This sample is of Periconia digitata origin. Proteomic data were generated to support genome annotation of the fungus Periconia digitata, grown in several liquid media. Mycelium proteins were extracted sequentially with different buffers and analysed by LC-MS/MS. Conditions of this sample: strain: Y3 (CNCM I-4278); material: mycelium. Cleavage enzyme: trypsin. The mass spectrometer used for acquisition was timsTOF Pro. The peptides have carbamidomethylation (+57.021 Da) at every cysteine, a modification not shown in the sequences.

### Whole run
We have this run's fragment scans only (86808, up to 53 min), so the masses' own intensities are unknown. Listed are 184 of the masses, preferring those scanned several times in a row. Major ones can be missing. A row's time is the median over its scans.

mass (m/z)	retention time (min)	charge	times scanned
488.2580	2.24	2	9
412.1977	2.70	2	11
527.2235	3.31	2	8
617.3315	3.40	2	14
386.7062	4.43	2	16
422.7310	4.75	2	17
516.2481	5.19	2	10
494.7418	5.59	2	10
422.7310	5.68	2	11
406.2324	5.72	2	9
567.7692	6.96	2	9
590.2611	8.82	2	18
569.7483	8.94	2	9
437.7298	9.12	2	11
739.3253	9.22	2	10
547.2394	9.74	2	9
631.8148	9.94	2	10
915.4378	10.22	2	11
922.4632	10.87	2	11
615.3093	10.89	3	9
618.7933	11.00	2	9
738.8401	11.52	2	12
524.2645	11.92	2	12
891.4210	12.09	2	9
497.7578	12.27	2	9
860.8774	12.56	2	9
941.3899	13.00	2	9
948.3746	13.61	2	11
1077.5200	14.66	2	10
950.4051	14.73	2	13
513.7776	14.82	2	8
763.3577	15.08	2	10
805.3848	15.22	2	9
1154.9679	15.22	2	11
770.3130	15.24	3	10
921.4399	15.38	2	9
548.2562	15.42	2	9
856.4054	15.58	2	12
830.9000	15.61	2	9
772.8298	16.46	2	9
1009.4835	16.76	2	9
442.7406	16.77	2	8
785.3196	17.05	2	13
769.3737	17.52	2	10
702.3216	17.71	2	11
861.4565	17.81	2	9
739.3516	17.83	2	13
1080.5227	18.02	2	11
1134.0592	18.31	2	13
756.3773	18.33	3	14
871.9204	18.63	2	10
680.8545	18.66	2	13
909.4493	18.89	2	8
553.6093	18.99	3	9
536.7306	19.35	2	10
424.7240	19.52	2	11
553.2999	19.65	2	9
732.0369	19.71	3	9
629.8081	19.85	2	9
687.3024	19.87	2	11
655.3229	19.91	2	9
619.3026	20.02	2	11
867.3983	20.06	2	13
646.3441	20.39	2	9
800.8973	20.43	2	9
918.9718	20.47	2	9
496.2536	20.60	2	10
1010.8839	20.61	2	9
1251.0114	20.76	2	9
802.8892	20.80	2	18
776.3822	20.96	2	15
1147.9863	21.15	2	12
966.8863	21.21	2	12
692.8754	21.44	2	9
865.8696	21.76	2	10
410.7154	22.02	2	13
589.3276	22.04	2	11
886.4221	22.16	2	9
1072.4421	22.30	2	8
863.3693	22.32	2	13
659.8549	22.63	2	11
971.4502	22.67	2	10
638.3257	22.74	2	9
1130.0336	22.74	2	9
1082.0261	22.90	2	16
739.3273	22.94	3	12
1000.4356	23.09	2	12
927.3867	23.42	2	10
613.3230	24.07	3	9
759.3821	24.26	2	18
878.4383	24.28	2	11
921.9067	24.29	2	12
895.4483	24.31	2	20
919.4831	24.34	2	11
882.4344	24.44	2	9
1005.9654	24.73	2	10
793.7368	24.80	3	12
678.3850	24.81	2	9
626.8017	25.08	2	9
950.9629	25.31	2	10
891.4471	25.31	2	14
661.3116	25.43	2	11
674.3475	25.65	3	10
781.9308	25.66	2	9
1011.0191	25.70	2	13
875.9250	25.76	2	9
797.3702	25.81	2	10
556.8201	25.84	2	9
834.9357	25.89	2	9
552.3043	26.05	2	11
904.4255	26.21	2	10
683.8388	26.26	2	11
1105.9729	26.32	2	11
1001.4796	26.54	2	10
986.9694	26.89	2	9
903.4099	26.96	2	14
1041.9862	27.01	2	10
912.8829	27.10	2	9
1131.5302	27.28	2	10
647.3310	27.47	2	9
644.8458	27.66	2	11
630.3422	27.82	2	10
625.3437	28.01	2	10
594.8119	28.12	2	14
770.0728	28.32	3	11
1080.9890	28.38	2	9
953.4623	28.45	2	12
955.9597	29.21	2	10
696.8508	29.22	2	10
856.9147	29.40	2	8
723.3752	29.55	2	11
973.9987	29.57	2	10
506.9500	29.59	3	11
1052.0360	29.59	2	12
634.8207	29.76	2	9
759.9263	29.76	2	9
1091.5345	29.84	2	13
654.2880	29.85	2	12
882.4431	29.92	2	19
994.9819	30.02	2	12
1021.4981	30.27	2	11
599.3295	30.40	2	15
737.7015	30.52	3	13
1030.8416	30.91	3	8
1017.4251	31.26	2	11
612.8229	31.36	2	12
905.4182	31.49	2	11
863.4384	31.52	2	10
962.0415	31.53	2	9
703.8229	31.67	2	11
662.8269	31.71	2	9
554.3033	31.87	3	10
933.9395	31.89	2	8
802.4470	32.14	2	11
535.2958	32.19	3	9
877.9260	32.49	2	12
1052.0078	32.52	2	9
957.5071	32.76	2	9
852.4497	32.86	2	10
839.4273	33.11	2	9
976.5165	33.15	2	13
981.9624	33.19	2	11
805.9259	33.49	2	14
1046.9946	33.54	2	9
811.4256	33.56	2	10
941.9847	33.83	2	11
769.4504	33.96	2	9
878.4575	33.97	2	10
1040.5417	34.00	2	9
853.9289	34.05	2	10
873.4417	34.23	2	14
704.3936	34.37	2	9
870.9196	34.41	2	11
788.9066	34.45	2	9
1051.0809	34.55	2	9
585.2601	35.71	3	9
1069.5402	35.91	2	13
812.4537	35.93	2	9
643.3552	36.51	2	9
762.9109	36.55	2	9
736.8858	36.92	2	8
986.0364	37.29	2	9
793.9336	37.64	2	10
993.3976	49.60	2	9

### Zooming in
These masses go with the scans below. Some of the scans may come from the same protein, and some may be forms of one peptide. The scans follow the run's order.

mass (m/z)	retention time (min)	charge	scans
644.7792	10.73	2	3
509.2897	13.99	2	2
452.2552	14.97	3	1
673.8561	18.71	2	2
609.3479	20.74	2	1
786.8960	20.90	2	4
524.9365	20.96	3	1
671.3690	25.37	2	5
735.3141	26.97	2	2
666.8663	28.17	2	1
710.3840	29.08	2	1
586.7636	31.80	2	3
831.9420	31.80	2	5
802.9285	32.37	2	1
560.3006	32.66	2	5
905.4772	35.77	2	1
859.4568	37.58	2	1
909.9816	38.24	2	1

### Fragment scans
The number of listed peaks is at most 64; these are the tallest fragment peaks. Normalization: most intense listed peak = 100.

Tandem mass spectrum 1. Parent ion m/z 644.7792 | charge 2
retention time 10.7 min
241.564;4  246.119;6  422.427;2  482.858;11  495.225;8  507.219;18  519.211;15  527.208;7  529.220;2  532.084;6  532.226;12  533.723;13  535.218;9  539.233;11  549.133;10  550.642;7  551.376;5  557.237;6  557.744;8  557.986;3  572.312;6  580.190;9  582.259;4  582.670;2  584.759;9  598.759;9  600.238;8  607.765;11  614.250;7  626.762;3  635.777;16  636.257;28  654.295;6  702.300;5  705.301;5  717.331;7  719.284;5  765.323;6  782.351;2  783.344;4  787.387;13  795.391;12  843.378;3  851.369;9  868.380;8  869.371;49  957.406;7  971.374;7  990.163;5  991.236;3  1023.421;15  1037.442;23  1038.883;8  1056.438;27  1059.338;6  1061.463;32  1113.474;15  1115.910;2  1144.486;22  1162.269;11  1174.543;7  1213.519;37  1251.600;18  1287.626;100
Annotated peaks: 869.371 = b9, 1213.519 = b12, 636.257 = y6, 1037.442 = b10-H2O, 507.219 = y5, 635.777 = precursor-H2O++, 1023.421 = y10, 598.759 = b12-NH3++, 851.369 = b9-H2O, 495.225 = b5, 765.323 = b8-NH3, 582.259 = b6, 782.351 = b8
Proposed peptides:
1. AGHQTSAESWGTG 0.99
Protein: Large ribosomal subunit protein uL4 C-terminal domain-containing protein (PDIGIT_LOCUS6252, A0A9W4XLS6)

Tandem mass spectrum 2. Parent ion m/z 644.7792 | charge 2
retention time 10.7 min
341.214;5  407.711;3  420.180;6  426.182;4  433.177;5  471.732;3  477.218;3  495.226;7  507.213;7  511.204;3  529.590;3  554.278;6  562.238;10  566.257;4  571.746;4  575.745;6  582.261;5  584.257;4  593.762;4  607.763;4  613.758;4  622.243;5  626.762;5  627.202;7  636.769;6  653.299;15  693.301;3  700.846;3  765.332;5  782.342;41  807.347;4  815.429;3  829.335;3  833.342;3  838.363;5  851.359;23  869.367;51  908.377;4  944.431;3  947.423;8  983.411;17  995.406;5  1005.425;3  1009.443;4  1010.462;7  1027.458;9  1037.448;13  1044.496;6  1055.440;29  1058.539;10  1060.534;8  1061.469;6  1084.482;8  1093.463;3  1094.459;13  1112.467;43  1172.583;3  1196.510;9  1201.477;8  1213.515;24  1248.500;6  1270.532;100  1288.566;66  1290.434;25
Same precursor as scan 1 and at about the same time. Recurring here: that scan's b5, b6, b8, b9, b12 and y5.
Annotated peaks: 869.367 = b9, 1112.467 = b11, 782.342 = b8, 1055.440 = b10, 1213.515 = b12, 851.359 = b9-H2O, 653.299 = b7, 1037.448 = b10-H2O, 1094.459 = b11-H2O, 1196.510 = b12-NH3, 495.226 = b5, 507.213 = y5, 420.180 = y4, 582.261 = b6, 571.746 = y11-H2O++, 426.182 = b9-H2O++, 477.218 = b5-H2O, 1005.425 = y10-H2O
Proposed peptides:
1. AGHQTSAESWGTG 0.99
Protein: Large ribosomal subunit protein uL4 C-terminal domain-containing protein (PDIGIT_LOCUS6252, A0A9W4XLS6)

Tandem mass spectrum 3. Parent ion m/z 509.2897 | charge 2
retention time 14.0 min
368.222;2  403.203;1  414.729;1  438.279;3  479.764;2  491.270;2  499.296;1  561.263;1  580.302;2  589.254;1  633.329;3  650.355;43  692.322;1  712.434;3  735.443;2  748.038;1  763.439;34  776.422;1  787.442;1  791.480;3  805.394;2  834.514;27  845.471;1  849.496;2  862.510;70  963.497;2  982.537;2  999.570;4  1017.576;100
Annotated peaks: 1017.576 = precursor, 862.510 = b8, 650.355 = b6, 763.439 = b7, 834.514 = a8, 633.329 = b6-NH3, 438.279 = b4, 735.443 = a7, 580.302 = y5, 849.496 = y7, 368.222 = y3, 845.471 = b8-NH3
Proposed peptides:
1. APIRPDIVH 0.98
Protein: Large ribosomal subunit protein uL4 C-terminal domain-containing protein (PDIGIT_LOCUS6252, A0A9W4XLS6)

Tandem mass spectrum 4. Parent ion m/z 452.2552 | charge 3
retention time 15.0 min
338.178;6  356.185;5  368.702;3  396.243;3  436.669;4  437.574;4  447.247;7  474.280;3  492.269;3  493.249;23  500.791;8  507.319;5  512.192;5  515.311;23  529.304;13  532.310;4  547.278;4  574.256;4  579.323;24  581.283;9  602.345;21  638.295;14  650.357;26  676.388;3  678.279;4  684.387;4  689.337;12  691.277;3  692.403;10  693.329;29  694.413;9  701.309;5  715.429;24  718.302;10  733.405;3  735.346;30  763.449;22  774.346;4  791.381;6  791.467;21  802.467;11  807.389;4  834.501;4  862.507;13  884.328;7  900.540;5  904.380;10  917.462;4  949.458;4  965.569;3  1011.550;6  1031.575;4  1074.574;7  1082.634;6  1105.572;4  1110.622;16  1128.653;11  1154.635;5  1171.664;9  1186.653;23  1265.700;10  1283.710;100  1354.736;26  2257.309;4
Compared with scan 3, the neutral mass is about 337.18 Da heavier. The peaks in common include scan 3's b6, b7 and b8. Shifted by that mass: that scan's y7 to 1186.653 (y10 here).
Annotated peaks: 1283.710 = y11, 650.357 = b6, 579.323 = internal PIRPD, 493.249 = y4, 1186.653 = y10, 763.449 = b7, 862.507 = b8, 1265.700 = y11-H2O, 692.403 = internal PIRPDI, 338.178 = y3-H2O, 356.185 = y3
Proposed peptides:
1. APIRPDIVHTVH 0.75
2. something else 0.25
Protein: Large ribosomal subunit protein uL4 C-terminal domain-containing protein (PDIGIT_LOCUS6252, A0A9W4XLS6), if the peptide is right

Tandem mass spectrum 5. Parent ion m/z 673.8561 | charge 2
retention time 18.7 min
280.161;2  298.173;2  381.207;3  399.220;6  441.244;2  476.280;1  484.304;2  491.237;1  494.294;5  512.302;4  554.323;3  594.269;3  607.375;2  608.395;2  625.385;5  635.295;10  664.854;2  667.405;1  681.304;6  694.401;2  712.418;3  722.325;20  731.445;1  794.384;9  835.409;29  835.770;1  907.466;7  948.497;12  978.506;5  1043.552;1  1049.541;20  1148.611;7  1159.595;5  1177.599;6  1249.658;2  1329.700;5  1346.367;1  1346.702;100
Annotated peaks: 1346.702 = precursor, 835.409 = y9, 722.325 = y8, 1049.541 = y11, 948.497 = y10, 635.295 = y7, 1148.611 = y12, 399.220 = b4, 494.294 = b5-H2O, 625.385 = b6, 512.302 = b5, 381.207 = b4-H2O, 712.418 = b7, 694.401 = b7-H2O, 664.854 = precursor-H2O++, 298.173 = b3, 280.161 = b3-H2O, 1249.658 = y13, 607.375 = b6-H2O, 491.237 = y5
Proposed peptides:
1. PTVTIISGSGEASK 0.99
Protein: Large ribosomal subunit protein uL4 C-terminal domain-containing protein (PDIGIT_LOCUS6252, A0A9W4XLS6)

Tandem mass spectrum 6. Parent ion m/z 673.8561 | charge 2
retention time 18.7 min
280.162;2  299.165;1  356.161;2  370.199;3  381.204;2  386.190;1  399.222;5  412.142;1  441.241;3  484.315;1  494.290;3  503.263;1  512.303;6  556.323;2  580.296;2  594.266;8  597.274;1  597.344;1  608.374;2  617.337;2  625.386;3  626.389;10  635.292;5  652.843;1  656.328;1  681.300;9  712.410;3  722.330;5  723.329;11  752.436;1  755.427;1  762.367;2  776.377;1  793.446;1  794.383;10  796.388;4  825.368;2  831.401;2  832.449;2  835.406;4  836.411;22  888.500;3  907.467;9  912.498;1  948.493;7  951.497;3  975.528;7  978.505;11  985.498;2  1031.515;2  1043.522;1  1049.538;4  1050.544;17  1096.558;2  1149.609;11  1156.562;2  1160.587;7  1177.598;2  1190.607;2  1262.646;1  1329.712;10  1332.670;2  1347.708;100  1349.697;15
The same precursor as scan 5 and at about the same time. Recurring here: that scan's b5, b6, b7, y7, y8, y9, y10 and y11.
Annotated peaks: 948.493 = y10, 512.303 = b5, 722.330 = y8, 635.292 = y7, 399.222 = b4, 835.406 = y9, 1049.538 = y11, 494.290 = b5-H2O, 712.410 = b7, 625.386 = b6, 280.162 = b3-H2O, 381.204 = b4-H2O, 1031.515 = y11-H2O
Proposed peptides:
1. PTVTIISGSGEASK 0.90
Protein: Large ribosomal subunit protein uL4 C-terminal domain-containing protein (PDIGIT_LOCUS6252, A0A9W4XLS6)

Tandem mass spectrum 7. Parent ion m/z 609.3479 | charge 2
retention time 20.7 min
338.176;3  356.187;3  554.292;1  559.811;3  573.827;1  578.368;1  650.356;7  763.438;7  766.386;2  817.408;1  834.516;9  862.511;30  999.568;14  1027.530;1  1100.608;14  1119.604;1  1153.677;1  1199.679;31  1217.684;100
Against scan 3, this peptide measures about 200.12 Da heavier. Recurring here: that scan's b6, b7 and b8.
Annotated peaks: 1217.684 = precursor, 862.511 = b8, 1100.608 = b10, 999.568 = b9, 834.516 = a8, 763.438 = b7, 650.356 = b6, 356.187 = y3, 338.176 = y3-H2O, 573.827 = y10++
Proposed peptides:
1. APIRPDIVHTV 0.99
Protein: Large ribosomal subunit protein uL4 C-terminal domain-containing protein (PDIGIT_LOCUS6252, A0A9W4XLS6)

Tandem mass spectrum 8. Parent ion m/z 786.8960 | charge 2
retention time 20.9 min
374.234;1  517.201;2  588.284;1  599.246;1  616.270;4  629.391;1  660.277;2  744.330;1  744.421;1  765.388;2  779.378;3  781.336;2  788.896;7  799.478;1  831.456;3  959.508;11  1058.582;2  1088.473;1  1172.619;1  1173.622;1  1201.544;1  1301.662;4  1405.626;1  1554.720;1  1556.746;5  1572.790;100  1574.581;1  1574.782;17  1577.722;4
Annotated peaks: 660.277 = y6, 799.478 = b7
Proposed peptides:
1. RGPLVIYNPDEDGK 0.60
2. something else 0.40
Protein: Large ribosomal subunit protein uL4 C-terminal domain-containing protein (PDIGIT_LOCUS6252, A0A9W4XLS6), if the peptide is right

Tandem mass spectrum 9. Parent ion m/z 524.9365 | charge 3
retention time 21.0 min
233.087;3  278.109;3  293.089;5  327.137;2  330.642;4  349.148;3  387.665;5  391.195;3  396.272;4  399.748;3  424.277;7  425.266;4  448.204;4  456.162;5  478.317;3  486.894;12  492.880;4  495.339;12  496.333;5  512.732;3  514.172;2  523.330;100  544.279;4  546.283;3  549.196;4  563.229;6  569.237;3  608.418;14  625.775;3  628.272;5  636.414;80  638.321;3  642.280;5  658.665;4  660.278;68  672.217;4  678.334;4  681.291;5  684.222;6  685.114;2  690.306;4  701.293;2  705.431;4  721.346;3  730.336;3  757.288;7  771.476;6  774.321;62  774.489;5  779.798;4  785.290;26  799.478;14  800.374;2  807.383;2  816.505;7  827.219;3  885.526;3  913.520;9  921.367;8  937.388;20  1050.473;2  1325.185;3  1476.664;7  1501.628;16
Annotated peaks: 523.330 = b5, 636.414 = b6, 660.278 = y6, 774.321 = y7, 937.388 = y8, 799.478 = b7, 608.418 = a6, 495.339 = a5, 913.520 = b8, 757.288 = y7-NH3, 563.229 = y5, 387.665 = y7++, 642.280 = y6-H2O, 448.204 = y4, 330.642 = y6++, 885.526 = a8, 391.195 = internal IYN, 1050.473 = y9, 514.172 = internal PDEDG
Proposed peptides:
1. RGPLVIYNPDEDGK 0.90
Protein: Large ribosomal subunit protein uL4 C-terminal domain-containing protein (PDIGIT_LOCUS6252, A0A9W4XLS6)

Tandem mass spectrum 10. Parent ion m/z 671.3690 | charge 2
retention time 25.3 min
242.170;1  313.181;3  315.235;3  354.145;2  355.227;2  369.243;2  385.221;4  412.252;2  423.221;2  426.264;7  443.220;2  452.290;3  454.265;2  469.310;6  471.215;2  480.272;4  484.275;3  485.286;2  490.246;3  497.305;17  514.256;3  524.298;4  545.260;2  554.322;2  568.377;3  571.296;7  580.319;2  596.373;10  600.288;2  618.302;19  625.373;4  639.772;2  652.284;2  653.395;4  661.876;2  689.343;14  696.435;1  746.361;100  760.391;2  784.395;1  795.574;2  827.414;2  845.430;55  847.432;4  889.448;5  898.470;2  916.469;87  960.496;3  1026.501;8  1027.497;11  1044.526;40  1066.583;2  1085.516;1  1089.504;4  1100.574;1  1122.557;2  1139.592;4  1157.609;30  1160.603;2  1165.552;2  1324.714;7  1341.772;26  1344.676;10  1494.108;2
Annotated peaks: 746.361 = y8, 916.469 = y10, 845.430 = y9, 1044.526 = y11, 1157.609 = y12, 618.302 = y6, 497.305 = b5, 689.343 = y7, 1027.497 = y11-NH3, 596.373 = b6, 426.264 = b4, 469.310 = a5, 653.395 = b7, 1139.592 = y12-H2O, 490.246 = y4, 568.377 = a6, 514.256 = y11-NH3++, 1066.583 = b12, 827.414 = y9-H2O, 423.221 = y9++, 412.252 = internal LQAV
Proposed peptides:
1. ALLQAVGAGADVEK 0.99
Protein: Large ribosomal subunit protein uL4 C-terminal domain-containing protein (PDIGIT_LOCUS6252, A0A9W4XLS6)

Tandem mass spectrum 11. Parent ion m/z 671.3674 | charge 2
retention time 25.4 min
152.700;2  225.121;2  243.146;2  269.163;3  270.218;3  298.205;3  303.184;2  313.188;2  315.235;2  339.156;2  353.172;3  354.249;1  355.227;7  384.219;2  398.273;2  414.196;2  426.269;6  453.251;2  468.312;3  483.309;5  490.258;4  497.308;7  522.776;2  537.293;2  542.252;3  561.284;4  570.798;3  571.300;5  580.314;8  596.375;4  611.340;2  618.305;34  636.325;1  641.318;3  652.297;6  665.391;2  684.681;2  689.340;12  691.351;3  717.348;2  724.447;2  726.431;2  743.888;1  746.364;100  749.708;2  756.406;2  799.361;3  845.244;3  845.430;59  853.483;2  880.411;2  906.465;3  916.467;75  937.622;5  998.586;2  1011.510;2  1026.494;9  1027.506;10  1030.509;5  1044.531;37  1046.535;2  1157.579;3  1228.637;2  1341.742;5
Same precursor as scan 10 and at about the same time. Recurring here: that scan's b5, b6, y6, y7, y8, y9, y10 and y11.
Annotated peaks: 746.364 = y8, 916.467 = y10, 845.430 = y9, 1044.531 = y11, 618.305 = y6, 689.340 = y7, 1027.506 = y11-NH3, 497.308 = b5, 426.269 = b4, 596.375 = b6, 561.284 = y5, 570.798 = y12-NH3++, 270.218 = a3, 313.188 = internal LQA, 522.776 = y11++, 398.273 = a4
Proposed peptides:
1. ALLQAVGAGADVEK 0.99
Protein: Large ribosomal subunit protein uL4 C-terminal domain-containing protein (PDIGIT_LOCUS6252, A0A9W4XLS6)

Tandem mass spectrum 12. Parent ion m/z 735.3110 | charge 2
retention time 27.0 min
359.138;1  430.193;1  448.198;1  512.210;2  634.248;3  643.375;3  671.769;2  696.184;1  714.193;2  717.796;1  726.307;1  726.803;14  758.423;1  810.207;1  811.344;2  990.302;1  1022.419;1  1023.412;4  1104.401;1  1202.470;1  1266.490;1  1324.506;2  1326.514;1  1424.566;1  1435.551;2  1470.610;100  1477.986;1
Annotated peaks: 726.803 = precursor-NH3++, 643.375 = b6, 810.207 = y7-NH3, 1266.490 = b11, 1202.470 = y10, 1022.419 = b9, 726.307 = precursor-H2O++, 448.198 = y4, 990.302 = y8, 430.193 = y4-H2O
Proposed peptides:
1. GPLVIYNPDEDGK and an iron(III) ion in place of three protons (+52.911 Da), position not fixed by the fragments 0.40
2. something else 0.60
Protein: Large ribosomal subunit protein uL4 C-terminal domain-containing protein (PDIGIT_LOCUS6252, A0A9W4XLS6), if the peptide is right

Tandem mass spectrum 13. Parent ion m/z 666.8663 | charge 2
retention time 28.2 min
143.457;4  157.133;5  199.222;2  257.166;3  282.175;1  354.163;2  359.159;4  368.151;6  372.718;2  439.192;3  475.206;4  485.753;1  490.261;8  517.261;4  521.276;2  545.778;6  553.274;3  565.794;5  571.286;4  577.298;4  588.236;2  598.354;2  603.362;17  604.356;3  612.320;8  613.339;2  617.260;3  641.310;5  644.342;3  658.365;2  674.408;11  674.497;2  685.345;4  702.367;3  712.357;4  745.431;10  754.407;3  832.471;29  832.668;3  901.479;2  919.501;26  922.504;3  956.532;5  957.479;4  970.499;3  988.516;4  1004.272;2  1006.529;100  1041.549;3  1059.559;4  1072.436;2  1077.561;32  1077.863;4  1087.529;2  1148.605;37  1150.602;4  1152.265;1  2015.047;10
Annotated peaks: 1006.529 = y10, 1148.605 = y12, 1077.561 = y11, 832.471 = y8, 919.501 = y9, 603.362 = y5, 674.408 = y6, 745.431 = y7, 565.794 = y12-H2O++, 956.532 = b11, 157.133 = a2, 712.357 = b9-H2O, 1059.559 = y11-H2O, 988.516 = y10-H2O, 901.479 = y9-H2O, 658.365 = precursor-NH3++
Proposed peptides:
1. AIAASSSAALLMAR 0.99
Protein: Large ribosomal subunit protein uL4 C-terminal domain-containing protein (PDIGIT_LOCUS6252, A0A9W4XLS6)

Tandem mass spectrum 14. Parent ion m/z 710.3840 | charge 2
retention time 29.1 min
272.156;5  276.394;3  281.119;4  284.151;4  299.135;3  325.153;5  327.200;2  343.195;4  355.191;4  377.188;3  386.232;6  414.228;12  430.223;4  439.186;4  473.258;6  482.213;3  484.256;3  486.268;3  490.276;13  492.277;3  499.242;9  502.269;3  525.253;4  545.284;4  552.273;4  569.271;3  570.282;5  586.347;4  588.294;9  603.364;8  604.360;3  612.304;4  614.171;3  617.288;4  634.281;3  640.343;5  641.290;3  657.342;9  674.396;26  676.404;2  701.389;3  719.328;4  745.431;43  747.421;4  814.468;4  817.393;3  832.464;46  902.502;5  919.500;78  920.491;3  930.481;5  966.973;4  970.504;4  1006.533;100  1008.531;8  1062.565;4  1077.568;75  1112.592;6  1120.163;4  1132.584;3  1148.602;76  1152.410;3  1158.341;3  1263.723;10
Against scan 13, this peptide measures about 87.04 Da heavier. Recurring here: that scan's y5, y6, y7, y8, y9, y10, y11 and y12.
Annotated peaks: 1006.533 = y10, 919.500 = y9, 1148.602 = y12, 1077.568 = y11, 832.464 = y8, 745.431 = y7, 674.396 = y6, 490.276 = y4, 414.228 = b5, 588.294 = b7, 603.364 = y5, 930.481 = b11, 570.282 = b7-H2O, 272.156 = b3, 343.195 = b4, 817.393 = b10, 377.188 = y3, 327.200 = internal AIAA
Proposed peptides:
1. SAIAASSSAALLMAR 0.99
Protein: Large ribosomal subunit protein uL4 C-terminal domain-containing protein (PDIGIT_LOCUS6252, A0A9W4XLS6)

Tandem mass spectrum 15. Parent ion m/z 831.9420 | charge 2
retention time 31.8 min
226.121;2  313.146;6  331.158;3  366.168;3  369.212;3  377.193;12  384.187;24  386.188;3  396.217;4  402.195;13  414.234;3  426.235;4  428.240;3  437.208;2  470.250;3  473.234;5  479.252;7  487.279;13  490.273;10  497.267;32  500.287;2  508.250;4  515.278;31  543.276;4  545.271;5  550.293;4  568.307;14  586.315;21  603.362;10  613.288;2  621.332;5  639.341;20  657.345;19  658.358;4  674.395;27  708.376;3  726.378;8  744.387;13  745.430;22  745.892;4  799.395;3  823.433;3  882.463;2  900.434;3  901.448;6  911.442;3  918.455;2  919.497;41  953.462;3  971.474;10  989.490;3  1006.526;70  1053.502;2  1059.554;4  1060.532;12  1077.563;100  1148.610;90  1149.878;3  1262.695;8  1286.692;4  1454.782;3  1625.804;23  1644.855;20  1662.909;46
Compared with scan 14, the neutral mass is about 243.12 Da heavier. The peaks in common include that scan's y4, y5, y6, y7, y9, y10, y11 and y12. Moved by the same mass: that scan's b3 to 515.278 (b6 here), b4 to 586.315 (b7 here), b5 to 657.345 (b8 here), b10 to 1060.532 (b13 here).
Annotated peaks: 1077.563 = y11, 1148.610 = y12, 1006.526 = y10, 919.497 = y9, 497.267 = b6-H2O, 515.278 = b6, 674.395 = y6, 384.187 = b5-H2O, 745.430 = y7, 586.315 = b7, 639.341 = b8-H2O, 657.345 = b8, 568.307 = b7-H2O, 402.195 = b5, 744.387 = b9, 1060.532 = b13, 377.193 = y3, 971.474 = b12-H2O, 603.362 = y5, 490.273 = y4, 726.378 = b9-H2O, 313.146 = b4-H2O, 1286.692 = b15, 1059.554 = y11-H2O, 745.892 = y16++, 658.358 = y14-NH3++, 331.158 = b4, 989.490 = b12, 823.433 = precursor-NH3++, 900.434 = b11-H2O, 918.455 = b11, 226.121 = b3-H2O
Proposed peptides:
1. ATASAIAASSSAALLMAR 0.99
Protein: Large ribosomal subunit protein uL4 C-terminal domain-containing protein (PDIGIT_LOCUS6252, A0A9W4XLS6)

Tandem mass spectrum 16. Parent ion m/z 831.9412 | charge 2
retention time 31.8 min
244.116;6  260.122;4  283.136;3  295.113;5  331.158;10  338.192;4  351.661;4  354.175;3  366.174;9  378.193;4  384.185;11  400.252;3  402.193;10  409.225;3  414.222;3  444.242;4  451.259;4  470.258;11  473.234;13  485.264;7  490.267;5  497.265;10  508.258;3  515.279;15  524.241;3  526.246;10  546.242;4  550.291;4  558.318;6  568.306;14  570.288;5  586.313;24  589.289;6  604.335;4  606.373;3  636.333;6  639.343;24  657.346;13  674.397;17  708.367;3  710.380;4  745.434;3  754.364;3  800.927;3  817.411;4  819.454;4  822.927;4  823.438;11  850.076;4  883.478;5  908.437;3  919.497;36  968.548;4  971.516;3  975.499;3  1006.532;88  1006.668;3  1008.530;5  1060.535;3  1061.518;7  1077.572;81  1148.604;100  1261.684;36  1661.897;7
Same precursor as scan 15 and at about the same time. Shared peaks include that scan's b8, b13, y6, y7, y9, y10, y11 and y12.
Annotated peaks: 1148.604 = y12, 1006.532 = y10, 1077.572 = y11, 1261.684 = y13, 919.497 = y9, 586.313 = b7, 639.343 = b8-H2O, 674.397 = y6, 515.279 = b6, 568.306 = b7-H2O, 657.346 = b8, 823.438 = precursor-NH3++, 384.185 = b5-H2O, 331.158 = b4, 402.193 = b5, 497.265 = b6-H2O, 558.318 = a7, 822.927 = precursor-H2O++, 710.380 = y15++, 260.122 = internal TAS, 745.434 = y7, 1060.535 = b13
Proposed peptides:
1. ATASAIAASSSAALLMAR 0.99
Protein: Large ribosomal subunit protein uL4 C-terminal domain-containing protein (PDIGIT_LOCUS6252, A0A9W4XLS6)

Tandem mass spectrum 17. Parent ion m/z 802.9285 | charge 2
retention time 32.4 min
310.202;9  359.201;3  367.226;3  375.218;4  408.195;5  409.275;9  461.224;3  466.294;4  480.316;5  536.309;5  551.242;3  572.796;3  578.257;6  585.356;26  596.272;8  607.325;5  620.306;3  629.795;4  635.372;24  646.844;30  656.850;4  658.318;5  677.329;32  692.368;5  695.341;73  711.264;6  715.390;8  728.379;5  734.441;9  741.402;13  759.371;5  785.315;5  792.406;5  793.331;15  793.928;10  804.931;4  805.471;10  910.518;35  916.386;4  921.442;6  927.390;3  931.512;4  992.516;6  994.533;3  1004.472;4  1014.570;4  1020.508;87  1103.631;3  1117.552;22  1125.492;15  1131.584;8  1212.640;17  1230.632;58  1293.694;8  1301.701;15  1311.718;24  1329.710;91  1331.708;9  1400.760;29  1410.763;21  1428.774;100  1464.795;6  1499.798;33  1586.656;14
Annotated peaks: 1428.774 = b14, 1329.710 = b13, 1020.508 = b10, 695.341 = b7, 1230.632 = b12, 910.518 = y9, 1499.798 = b15, 677.329 = b7-H2O, 585.356 = y6, 1311.718 = b13-H2O, 635.372 = internal PEVPLV, 1117.552 = b11, 1410.763 = y14, 1212.640 = b12-H2O, 741.402 = b15-H2O++, 793.928 = precursor-H2O++, 409.275 = internal VPLV, 596.272 = b6, 921.442 = b9, 578.257 = b6-H2O, 792.406 = b8, 480.316 = internal PLVVA, 607.325 = b12-NH3++, 408.195 = b4, 375.218 = y4, 656.850 = b13-NH3++, 461.224 = b9++
Proposed peptides:
1. GHNVSTVPEVPLVVAS 0.99
Protein: Large ribosomal subunit protein uL4 C-terminal domain-containing protein (PDIGIT_LOCUS6252, A0A9W4XLS6)

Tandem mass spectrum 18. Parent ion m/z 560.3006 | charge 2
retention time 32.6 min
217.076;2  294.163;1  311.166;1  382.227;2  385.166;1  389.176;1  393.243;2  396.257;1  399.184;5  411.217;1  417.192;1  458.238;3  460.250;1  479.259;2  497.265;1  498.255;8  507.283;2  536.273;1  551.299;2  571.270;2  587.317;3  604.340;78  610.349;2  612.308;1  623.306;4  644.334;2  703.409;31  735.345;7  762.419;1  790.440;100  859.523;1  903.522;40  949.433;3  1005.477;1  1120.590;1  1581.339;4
Annotated peaks: 790.440 = y7, 604.340 = y5, 903.522 = y8, 703.409 = y6, 498.255 = b5-H2O, 399.184 = b4-H2O, 458.238 = internal PNVF, 587.317 = y5-NH3, 393.243 = y3, 551.299 = precursor-H2O++, 217.076 = b2, 507.283 = y4, 417.192 = b4, 294.163 = y5-NH3++, 311.166 = internal VPN
Proposed peptides:
1. DTISVPNVFK 0.99
Protein: Large ribosomal subunit protein uL4 C-terminal domain-containing protein (PDIGIT_LOCUS6252, A0A9W4XLS6)

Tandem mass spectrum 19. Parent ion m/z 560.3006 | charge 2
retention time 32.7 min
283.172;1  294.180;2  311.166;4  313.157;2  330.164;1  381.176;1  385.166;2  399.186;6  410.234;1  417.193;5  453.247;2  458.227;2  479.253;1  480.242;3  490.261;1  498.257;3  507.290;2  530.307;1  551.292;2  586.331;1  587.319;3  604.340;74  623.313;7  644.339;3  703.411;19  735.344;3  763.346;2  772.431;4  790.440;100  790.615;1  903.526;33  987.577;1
Same precursor as scan 18 and at about the same time. The peaks in common include that scan's b4, y4, y5, y6, y7 and y8.
Annotated peaks: 790.440 = y7, 604.340 = y5, 903.526 = y8, 703.411 = y6, 399.186 = b4-H2O, 417.193 = b4, 772.431 = y7-H2O, 498.257 = b5-H2O, 587.319 = y5-NH3, 294.180 = y2, 551.292 = precursor-H2O++, 507.290 = y4, 330.164 = b3, 490.261 = y4-NH3
Proposed peptides:
1. DTISVPNVFK 0.99
Protein: Large ribosomal subunit protein uL4 C-terminal domain-containing protein (PDIGIT_LOCUS6252, A0A9W4XLS6)

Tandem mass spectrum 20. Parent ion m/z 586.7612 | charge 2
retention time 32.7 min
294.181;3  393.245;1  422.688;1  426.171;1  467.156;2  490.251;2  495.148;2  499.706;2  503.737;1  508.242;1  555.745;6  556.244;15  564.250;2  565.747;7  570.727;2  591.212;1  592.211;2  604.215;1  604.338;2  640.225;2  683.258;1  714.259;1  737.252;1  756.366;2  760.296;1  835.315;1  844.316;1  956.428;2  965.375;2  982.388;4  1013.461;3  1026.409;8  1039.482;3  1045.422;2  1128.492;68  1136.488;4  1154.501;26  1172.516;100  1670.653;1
Annotated peaks: 1172.516 = precursor, 1026.409 = b9, 294.181 = y2, 604.338 = y5, 393.245 = y3
Proposed peptides:
1. DTISVPNVFK with an iron(III) ion in place of three protons (+52.911 Da) (unlocalised) 0.30
2. something else 0.70
Protein: Large ribosomal subunit protein uL4 C-terminal domain-containing protein (PDIGIT_LOCUS6252, A0A9W4XLS6), if the peptide is right

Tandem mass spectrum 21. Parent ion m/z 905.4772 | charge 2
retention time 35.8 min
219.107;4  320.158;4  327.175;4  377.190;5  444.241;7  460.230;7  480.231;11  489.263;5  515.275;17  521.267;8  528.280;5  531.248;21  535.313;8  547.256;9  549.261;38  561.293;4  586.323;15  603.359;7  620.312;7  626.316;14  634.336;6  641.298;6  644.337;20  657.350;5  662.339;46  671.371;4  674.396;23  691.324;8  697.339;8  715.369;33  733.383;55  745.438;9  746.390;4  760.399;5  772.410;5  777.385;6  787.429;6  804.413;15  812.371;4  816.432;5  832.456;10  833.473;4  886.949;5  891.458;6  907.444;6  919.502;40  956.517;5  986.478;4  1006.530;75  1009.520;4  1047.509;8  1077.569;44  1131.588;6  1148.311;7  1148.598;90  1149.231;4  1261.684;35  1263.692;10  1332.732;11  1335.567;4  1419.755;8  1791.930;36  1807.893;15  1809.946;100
Against scan 15, the neutral mass is about 147.07 Da heavier. Recurring here: scan 15's y3, y5, y6, y7, y9, y10, y11 and y12. Moved by the same mass: that scan's b5 to 549.261 (b6 here), b6 to 662.339 (b7 here), b7 to 733.383 (b8 here), b8 to 804.413 (b9 here), b9 to 891.458 (b10 here).
Annotated peaks: 1809.946 = precursor, 1148.598 = y12, 1006.530 = y10, 733.383 = b8, 662.339 = b7, 1077.569 = y11, 919.502 = y9, 549.261 = b6, 1261.684 = y13, 715.369 = b8-H2O, 674.396 = y6, 531.248 = b6-H2O, 644.337 = b7-H2O, 586.323 = y5-NH3, 804.413 = b9, 1332.732 = y14, 832.456 = y8, 745.438 = y7, 1419.755 = y15, 1047.509 = b12-H2O, 521.267 = a6, 603.359 = y5, 891.458 = b10, 1131.588 = y12-NH3, 787.429 = y17-H2O++, 377.190 = y3, 219.107 = b2, 320.158 = b3
Proposed peptides:
1. FATASAIAASSSAALLMAR 0.99
Protein: Large ribosomal subunit protein uL4 C-terminal domain-containing protein (PDIGIT_LOCUS6252, A0A9W4XLS6)

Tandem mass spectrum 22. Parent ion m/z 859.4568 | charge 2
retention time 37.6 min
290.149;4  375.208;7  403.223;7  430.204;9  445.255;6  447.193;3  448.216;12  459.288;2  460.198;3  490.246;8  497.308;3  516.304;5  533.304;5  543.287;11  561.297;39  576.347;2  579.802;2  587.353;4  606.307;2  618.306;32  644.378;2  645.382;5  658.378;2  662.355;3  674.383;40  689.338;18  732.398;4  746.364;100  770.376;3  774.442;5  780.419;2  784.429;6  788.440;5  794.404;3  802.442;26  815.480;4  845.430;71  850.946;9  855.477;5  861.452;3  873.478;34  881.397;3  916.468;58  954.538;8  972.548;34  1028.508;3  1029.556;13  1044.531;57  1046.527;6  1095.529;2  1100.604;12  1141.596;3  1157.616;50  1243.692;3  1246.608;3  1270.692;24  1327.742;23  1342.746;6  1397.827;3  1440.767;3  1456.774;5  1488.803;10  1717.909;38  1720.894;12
Compared with scan 10, the neutral mass is about 376.18 Da heavier. The peaks in common include that scan's y4, y6, y7, y8, y9, y10 and y11. Shifted by that mass: that scan's b4 to 802.442 (b8 here), b5 to 873.478 (b9 here), b6 to 972.548 (b10 here), b7 to 1029.556 (b11 here).
Annotated peaks: 746.364 = y8, 845.430 = y9, 916.468 = y10, 1044.531 = y11, 1157.616 = b13, 674.383 = b7, 561.297 = b6, 1717.909 = precursor, 873.478 = b9, 972.548 = b10, 618.306 = y6, 802.442 = b8, 1270.692 = y13, 689.338 = y7, 1029.556 = b11, 448.216 = b5, 1100.604 = b12, 543.287 = b6-H2O, 1488.803 = y15, 850.946 = precursor-NH3++, 430.204 = b5-H2O, 954.538 = b10-H2O, 490.246 = y4, 784.429 = b8-H2O, 774.442 = a8, 533.304 = a6, 290.149 = internal AAF, 780.419 = y16++
Proposed peptides:
1. SAAFALLQAVGAGADVEK 0.99
Protein: Large ribosomal subunit protein uL4 C-terminal domain-containing protein (PDIGIT_LOCUS6252, A0A9W4XLS6)

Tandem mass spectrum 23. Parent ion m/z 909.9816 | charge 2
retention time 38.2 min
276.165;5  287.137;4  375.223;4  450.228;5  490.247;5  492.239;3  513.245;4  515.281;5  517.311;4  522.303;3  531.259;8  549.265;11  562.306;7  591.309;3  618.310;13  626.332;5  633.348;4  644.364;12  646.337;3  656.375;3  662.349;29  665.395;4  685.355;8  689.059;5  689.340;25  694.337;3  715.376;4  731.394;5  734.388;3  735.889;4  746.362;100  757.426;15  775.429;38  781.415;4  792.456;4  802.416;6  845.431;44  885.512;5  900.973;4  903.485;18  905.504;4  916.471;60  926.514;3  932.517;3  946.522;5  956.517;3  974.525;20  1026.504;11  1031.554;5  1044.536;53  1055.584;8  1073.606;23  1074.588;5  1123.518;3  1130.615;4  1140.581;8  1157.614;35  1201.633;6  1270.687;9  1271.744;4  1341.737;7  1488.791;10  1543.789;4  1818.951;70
Compared with scan 22, this peptide measures about 101.05 Da heavier. Recurring here: that scan's y6, y7, y8, y9, y10, y11, y13 and y15. Shifted by that mass: scan 22's b5 to 549.265 (b6 here), b6 to 662.349 (b7 here), b7 to 775.429 (b8 here), b8 to 903.485 (b9 here), b9 to 974.525 (b10 here).
Annotated peaks: 746.362 = y8, 1818.951 = precursor, 916.471 = y10, 1044.536 = y11, 845.431 = y9, 775.429 = b8, 1157.614 = y12, 662.349 = b7, 689.340 = y7, 1073.606 = b11, 974.525 = b10, 903.485 = b9, 757.426 = b8-H2O, 618.310 = y6, 549.265 = b6, 1026.504 = y11-H2O, 1488.791 = y15, 1270.687 = y13, 1055.584 = b11-H2O, 531.259 = b6-H2O, 1140.581 = y12-NH3, 1341.737 = y14, 1201.633 = b13, 450.228 = y10-NH3++, 490.247 = y4, 1130.615 = b12, 900.973 = precursor-H2O++, 375.223 = y3, 735.889 = y15-H2O++, 1543.789 = b17, 956.517 = b10-H2O
Proposed peptides:
1. TSAAFALLQAVGAGADVEK 0.99
Protein: Large ribosomal subunit protein uL4 C-terminal domain-containing protein (PDIGIT_LOCUS6252, A0A9W4XLS6)

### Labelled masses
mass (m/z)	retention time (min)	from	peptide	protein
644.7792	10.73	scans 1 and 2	AGHQTSAESWGTG	Large ribosomal subunit protein uL4 C-terminal domain-containing protein (A0A9W4XLS6)
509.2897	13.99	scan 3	APIRPDIVH	Large ribosomal subunit protein uL4 C-terminal domain-containing protein (A0A9W4XLS6)
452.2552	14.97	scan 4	APIRPDIVHTVH (uncertain)	Large ribosomal subunit protein uL4 C-terminal domain-containing protein (A0A9W4XLS6), if the peptide is right
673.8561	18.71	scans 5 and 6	PTVTIISGSGEASK	Large ribosomal subunit protein uL4 C-terminal domain-containing protein (A0A9W4XLS6)
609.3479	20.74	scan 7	APIRPDIVHTV	Large ribosomal subunit protein uL4 C-terminal domain-containing protein (A0A9W4XLS6)
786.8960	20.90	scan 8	RGPLVIYNPDEDGK (uncertain)	Large ribosomal subunit protein uL4 C-terminal domain-containing protein (A0A9W4XLS6), if the peptide is right
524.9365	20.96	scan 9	RGPLVIYNPDEDGK	Large ribosomal subunit protein uL4 C-terminal domain-containing protein (A0A9W4XLS6)
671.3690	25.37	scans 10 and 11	ALLQAVGAGADVEK	Large ribosomal subunit protein uL4 C-terminal domain-containing protein (A0A9W4XLS6)
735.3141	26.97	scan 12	GPLVIYNPDEDGK plus an iron(III) ion in place of three protons (+52.911 Da), site not determined (only a guess)	Large ribosomal subunit protein uL4 C-terminal domain-containing protein (A0A9W4XLS6), if the peptide is right
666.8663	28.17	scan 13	AIAASSSAALLMAR	Large ribosomal subunit protein uL4 C-terminal domain-containing protein (A0A9W4XLS6)
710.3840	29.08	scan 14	SAIAASSSAALLMAR	Large ribosomal subunit protein uL4 C-terminal domain-containing protein (A0A9W4XLS6)
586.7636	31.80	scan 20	DTISVPNVFK, carrying an iron(III) ion in place of three protons (+52.911 Da) at an undetermined site (only a guess)	Large ribosomal subunit protein uL4 C-terminal domain-containing protein (A0A9W4XLS6), if the peptide is right
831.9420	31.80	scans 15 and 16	ATASAIAASSSAALLMAR	Large ribosomal subunit protein uL4 C-terminal domain-containing protein (A0A9W4XLS6)
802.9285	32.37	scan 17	GHNVSTVPEVPLVVAS	Large ribosomal subunit protein uL4 C-terminal domain-containing protein (A0A9W4XLS6)
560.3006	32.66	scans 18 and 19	DTISVPNVFK	Large ribosomal subunit protein uL4 C-terminal domain-containing protein (A0A9W4XLS6)
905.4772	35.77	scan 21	FATASAIAASSSAALLMAR	Large ribosomal subunit protein uL4 C-terminal domain-containing protein (A0A9W4XLS6)
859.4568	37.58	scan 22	SAAFALLQAVGAGADVEK	Large ribosomal subunit protein uL4 C-terminal domain-containing protein (A0A9W4XLS6)
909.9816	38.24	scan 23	TSAAFALLQAVGAGADVEK	Large ribosomal subunit protein uL4 C-terminal domain-containing protein (A0A9W4XLS6)

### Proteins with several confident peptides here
- Scans 1, 2, 3, 5, 6, 7, 9, 10, 11, 13, 14, 15, 16, 17, 18, 19, 21, 22 and 23: 14 peptides of Large ribosomal subunit protein uL4 C-terminal domain-containing protein (PDIGIT_LOCUS6252, A0A9W4XLS6). These scans cover residues 4-38, 56-68, 120-154, 165-183 and 206-219 of its 371 residues. Scans 4, 8, 12 and 20 may belong here too.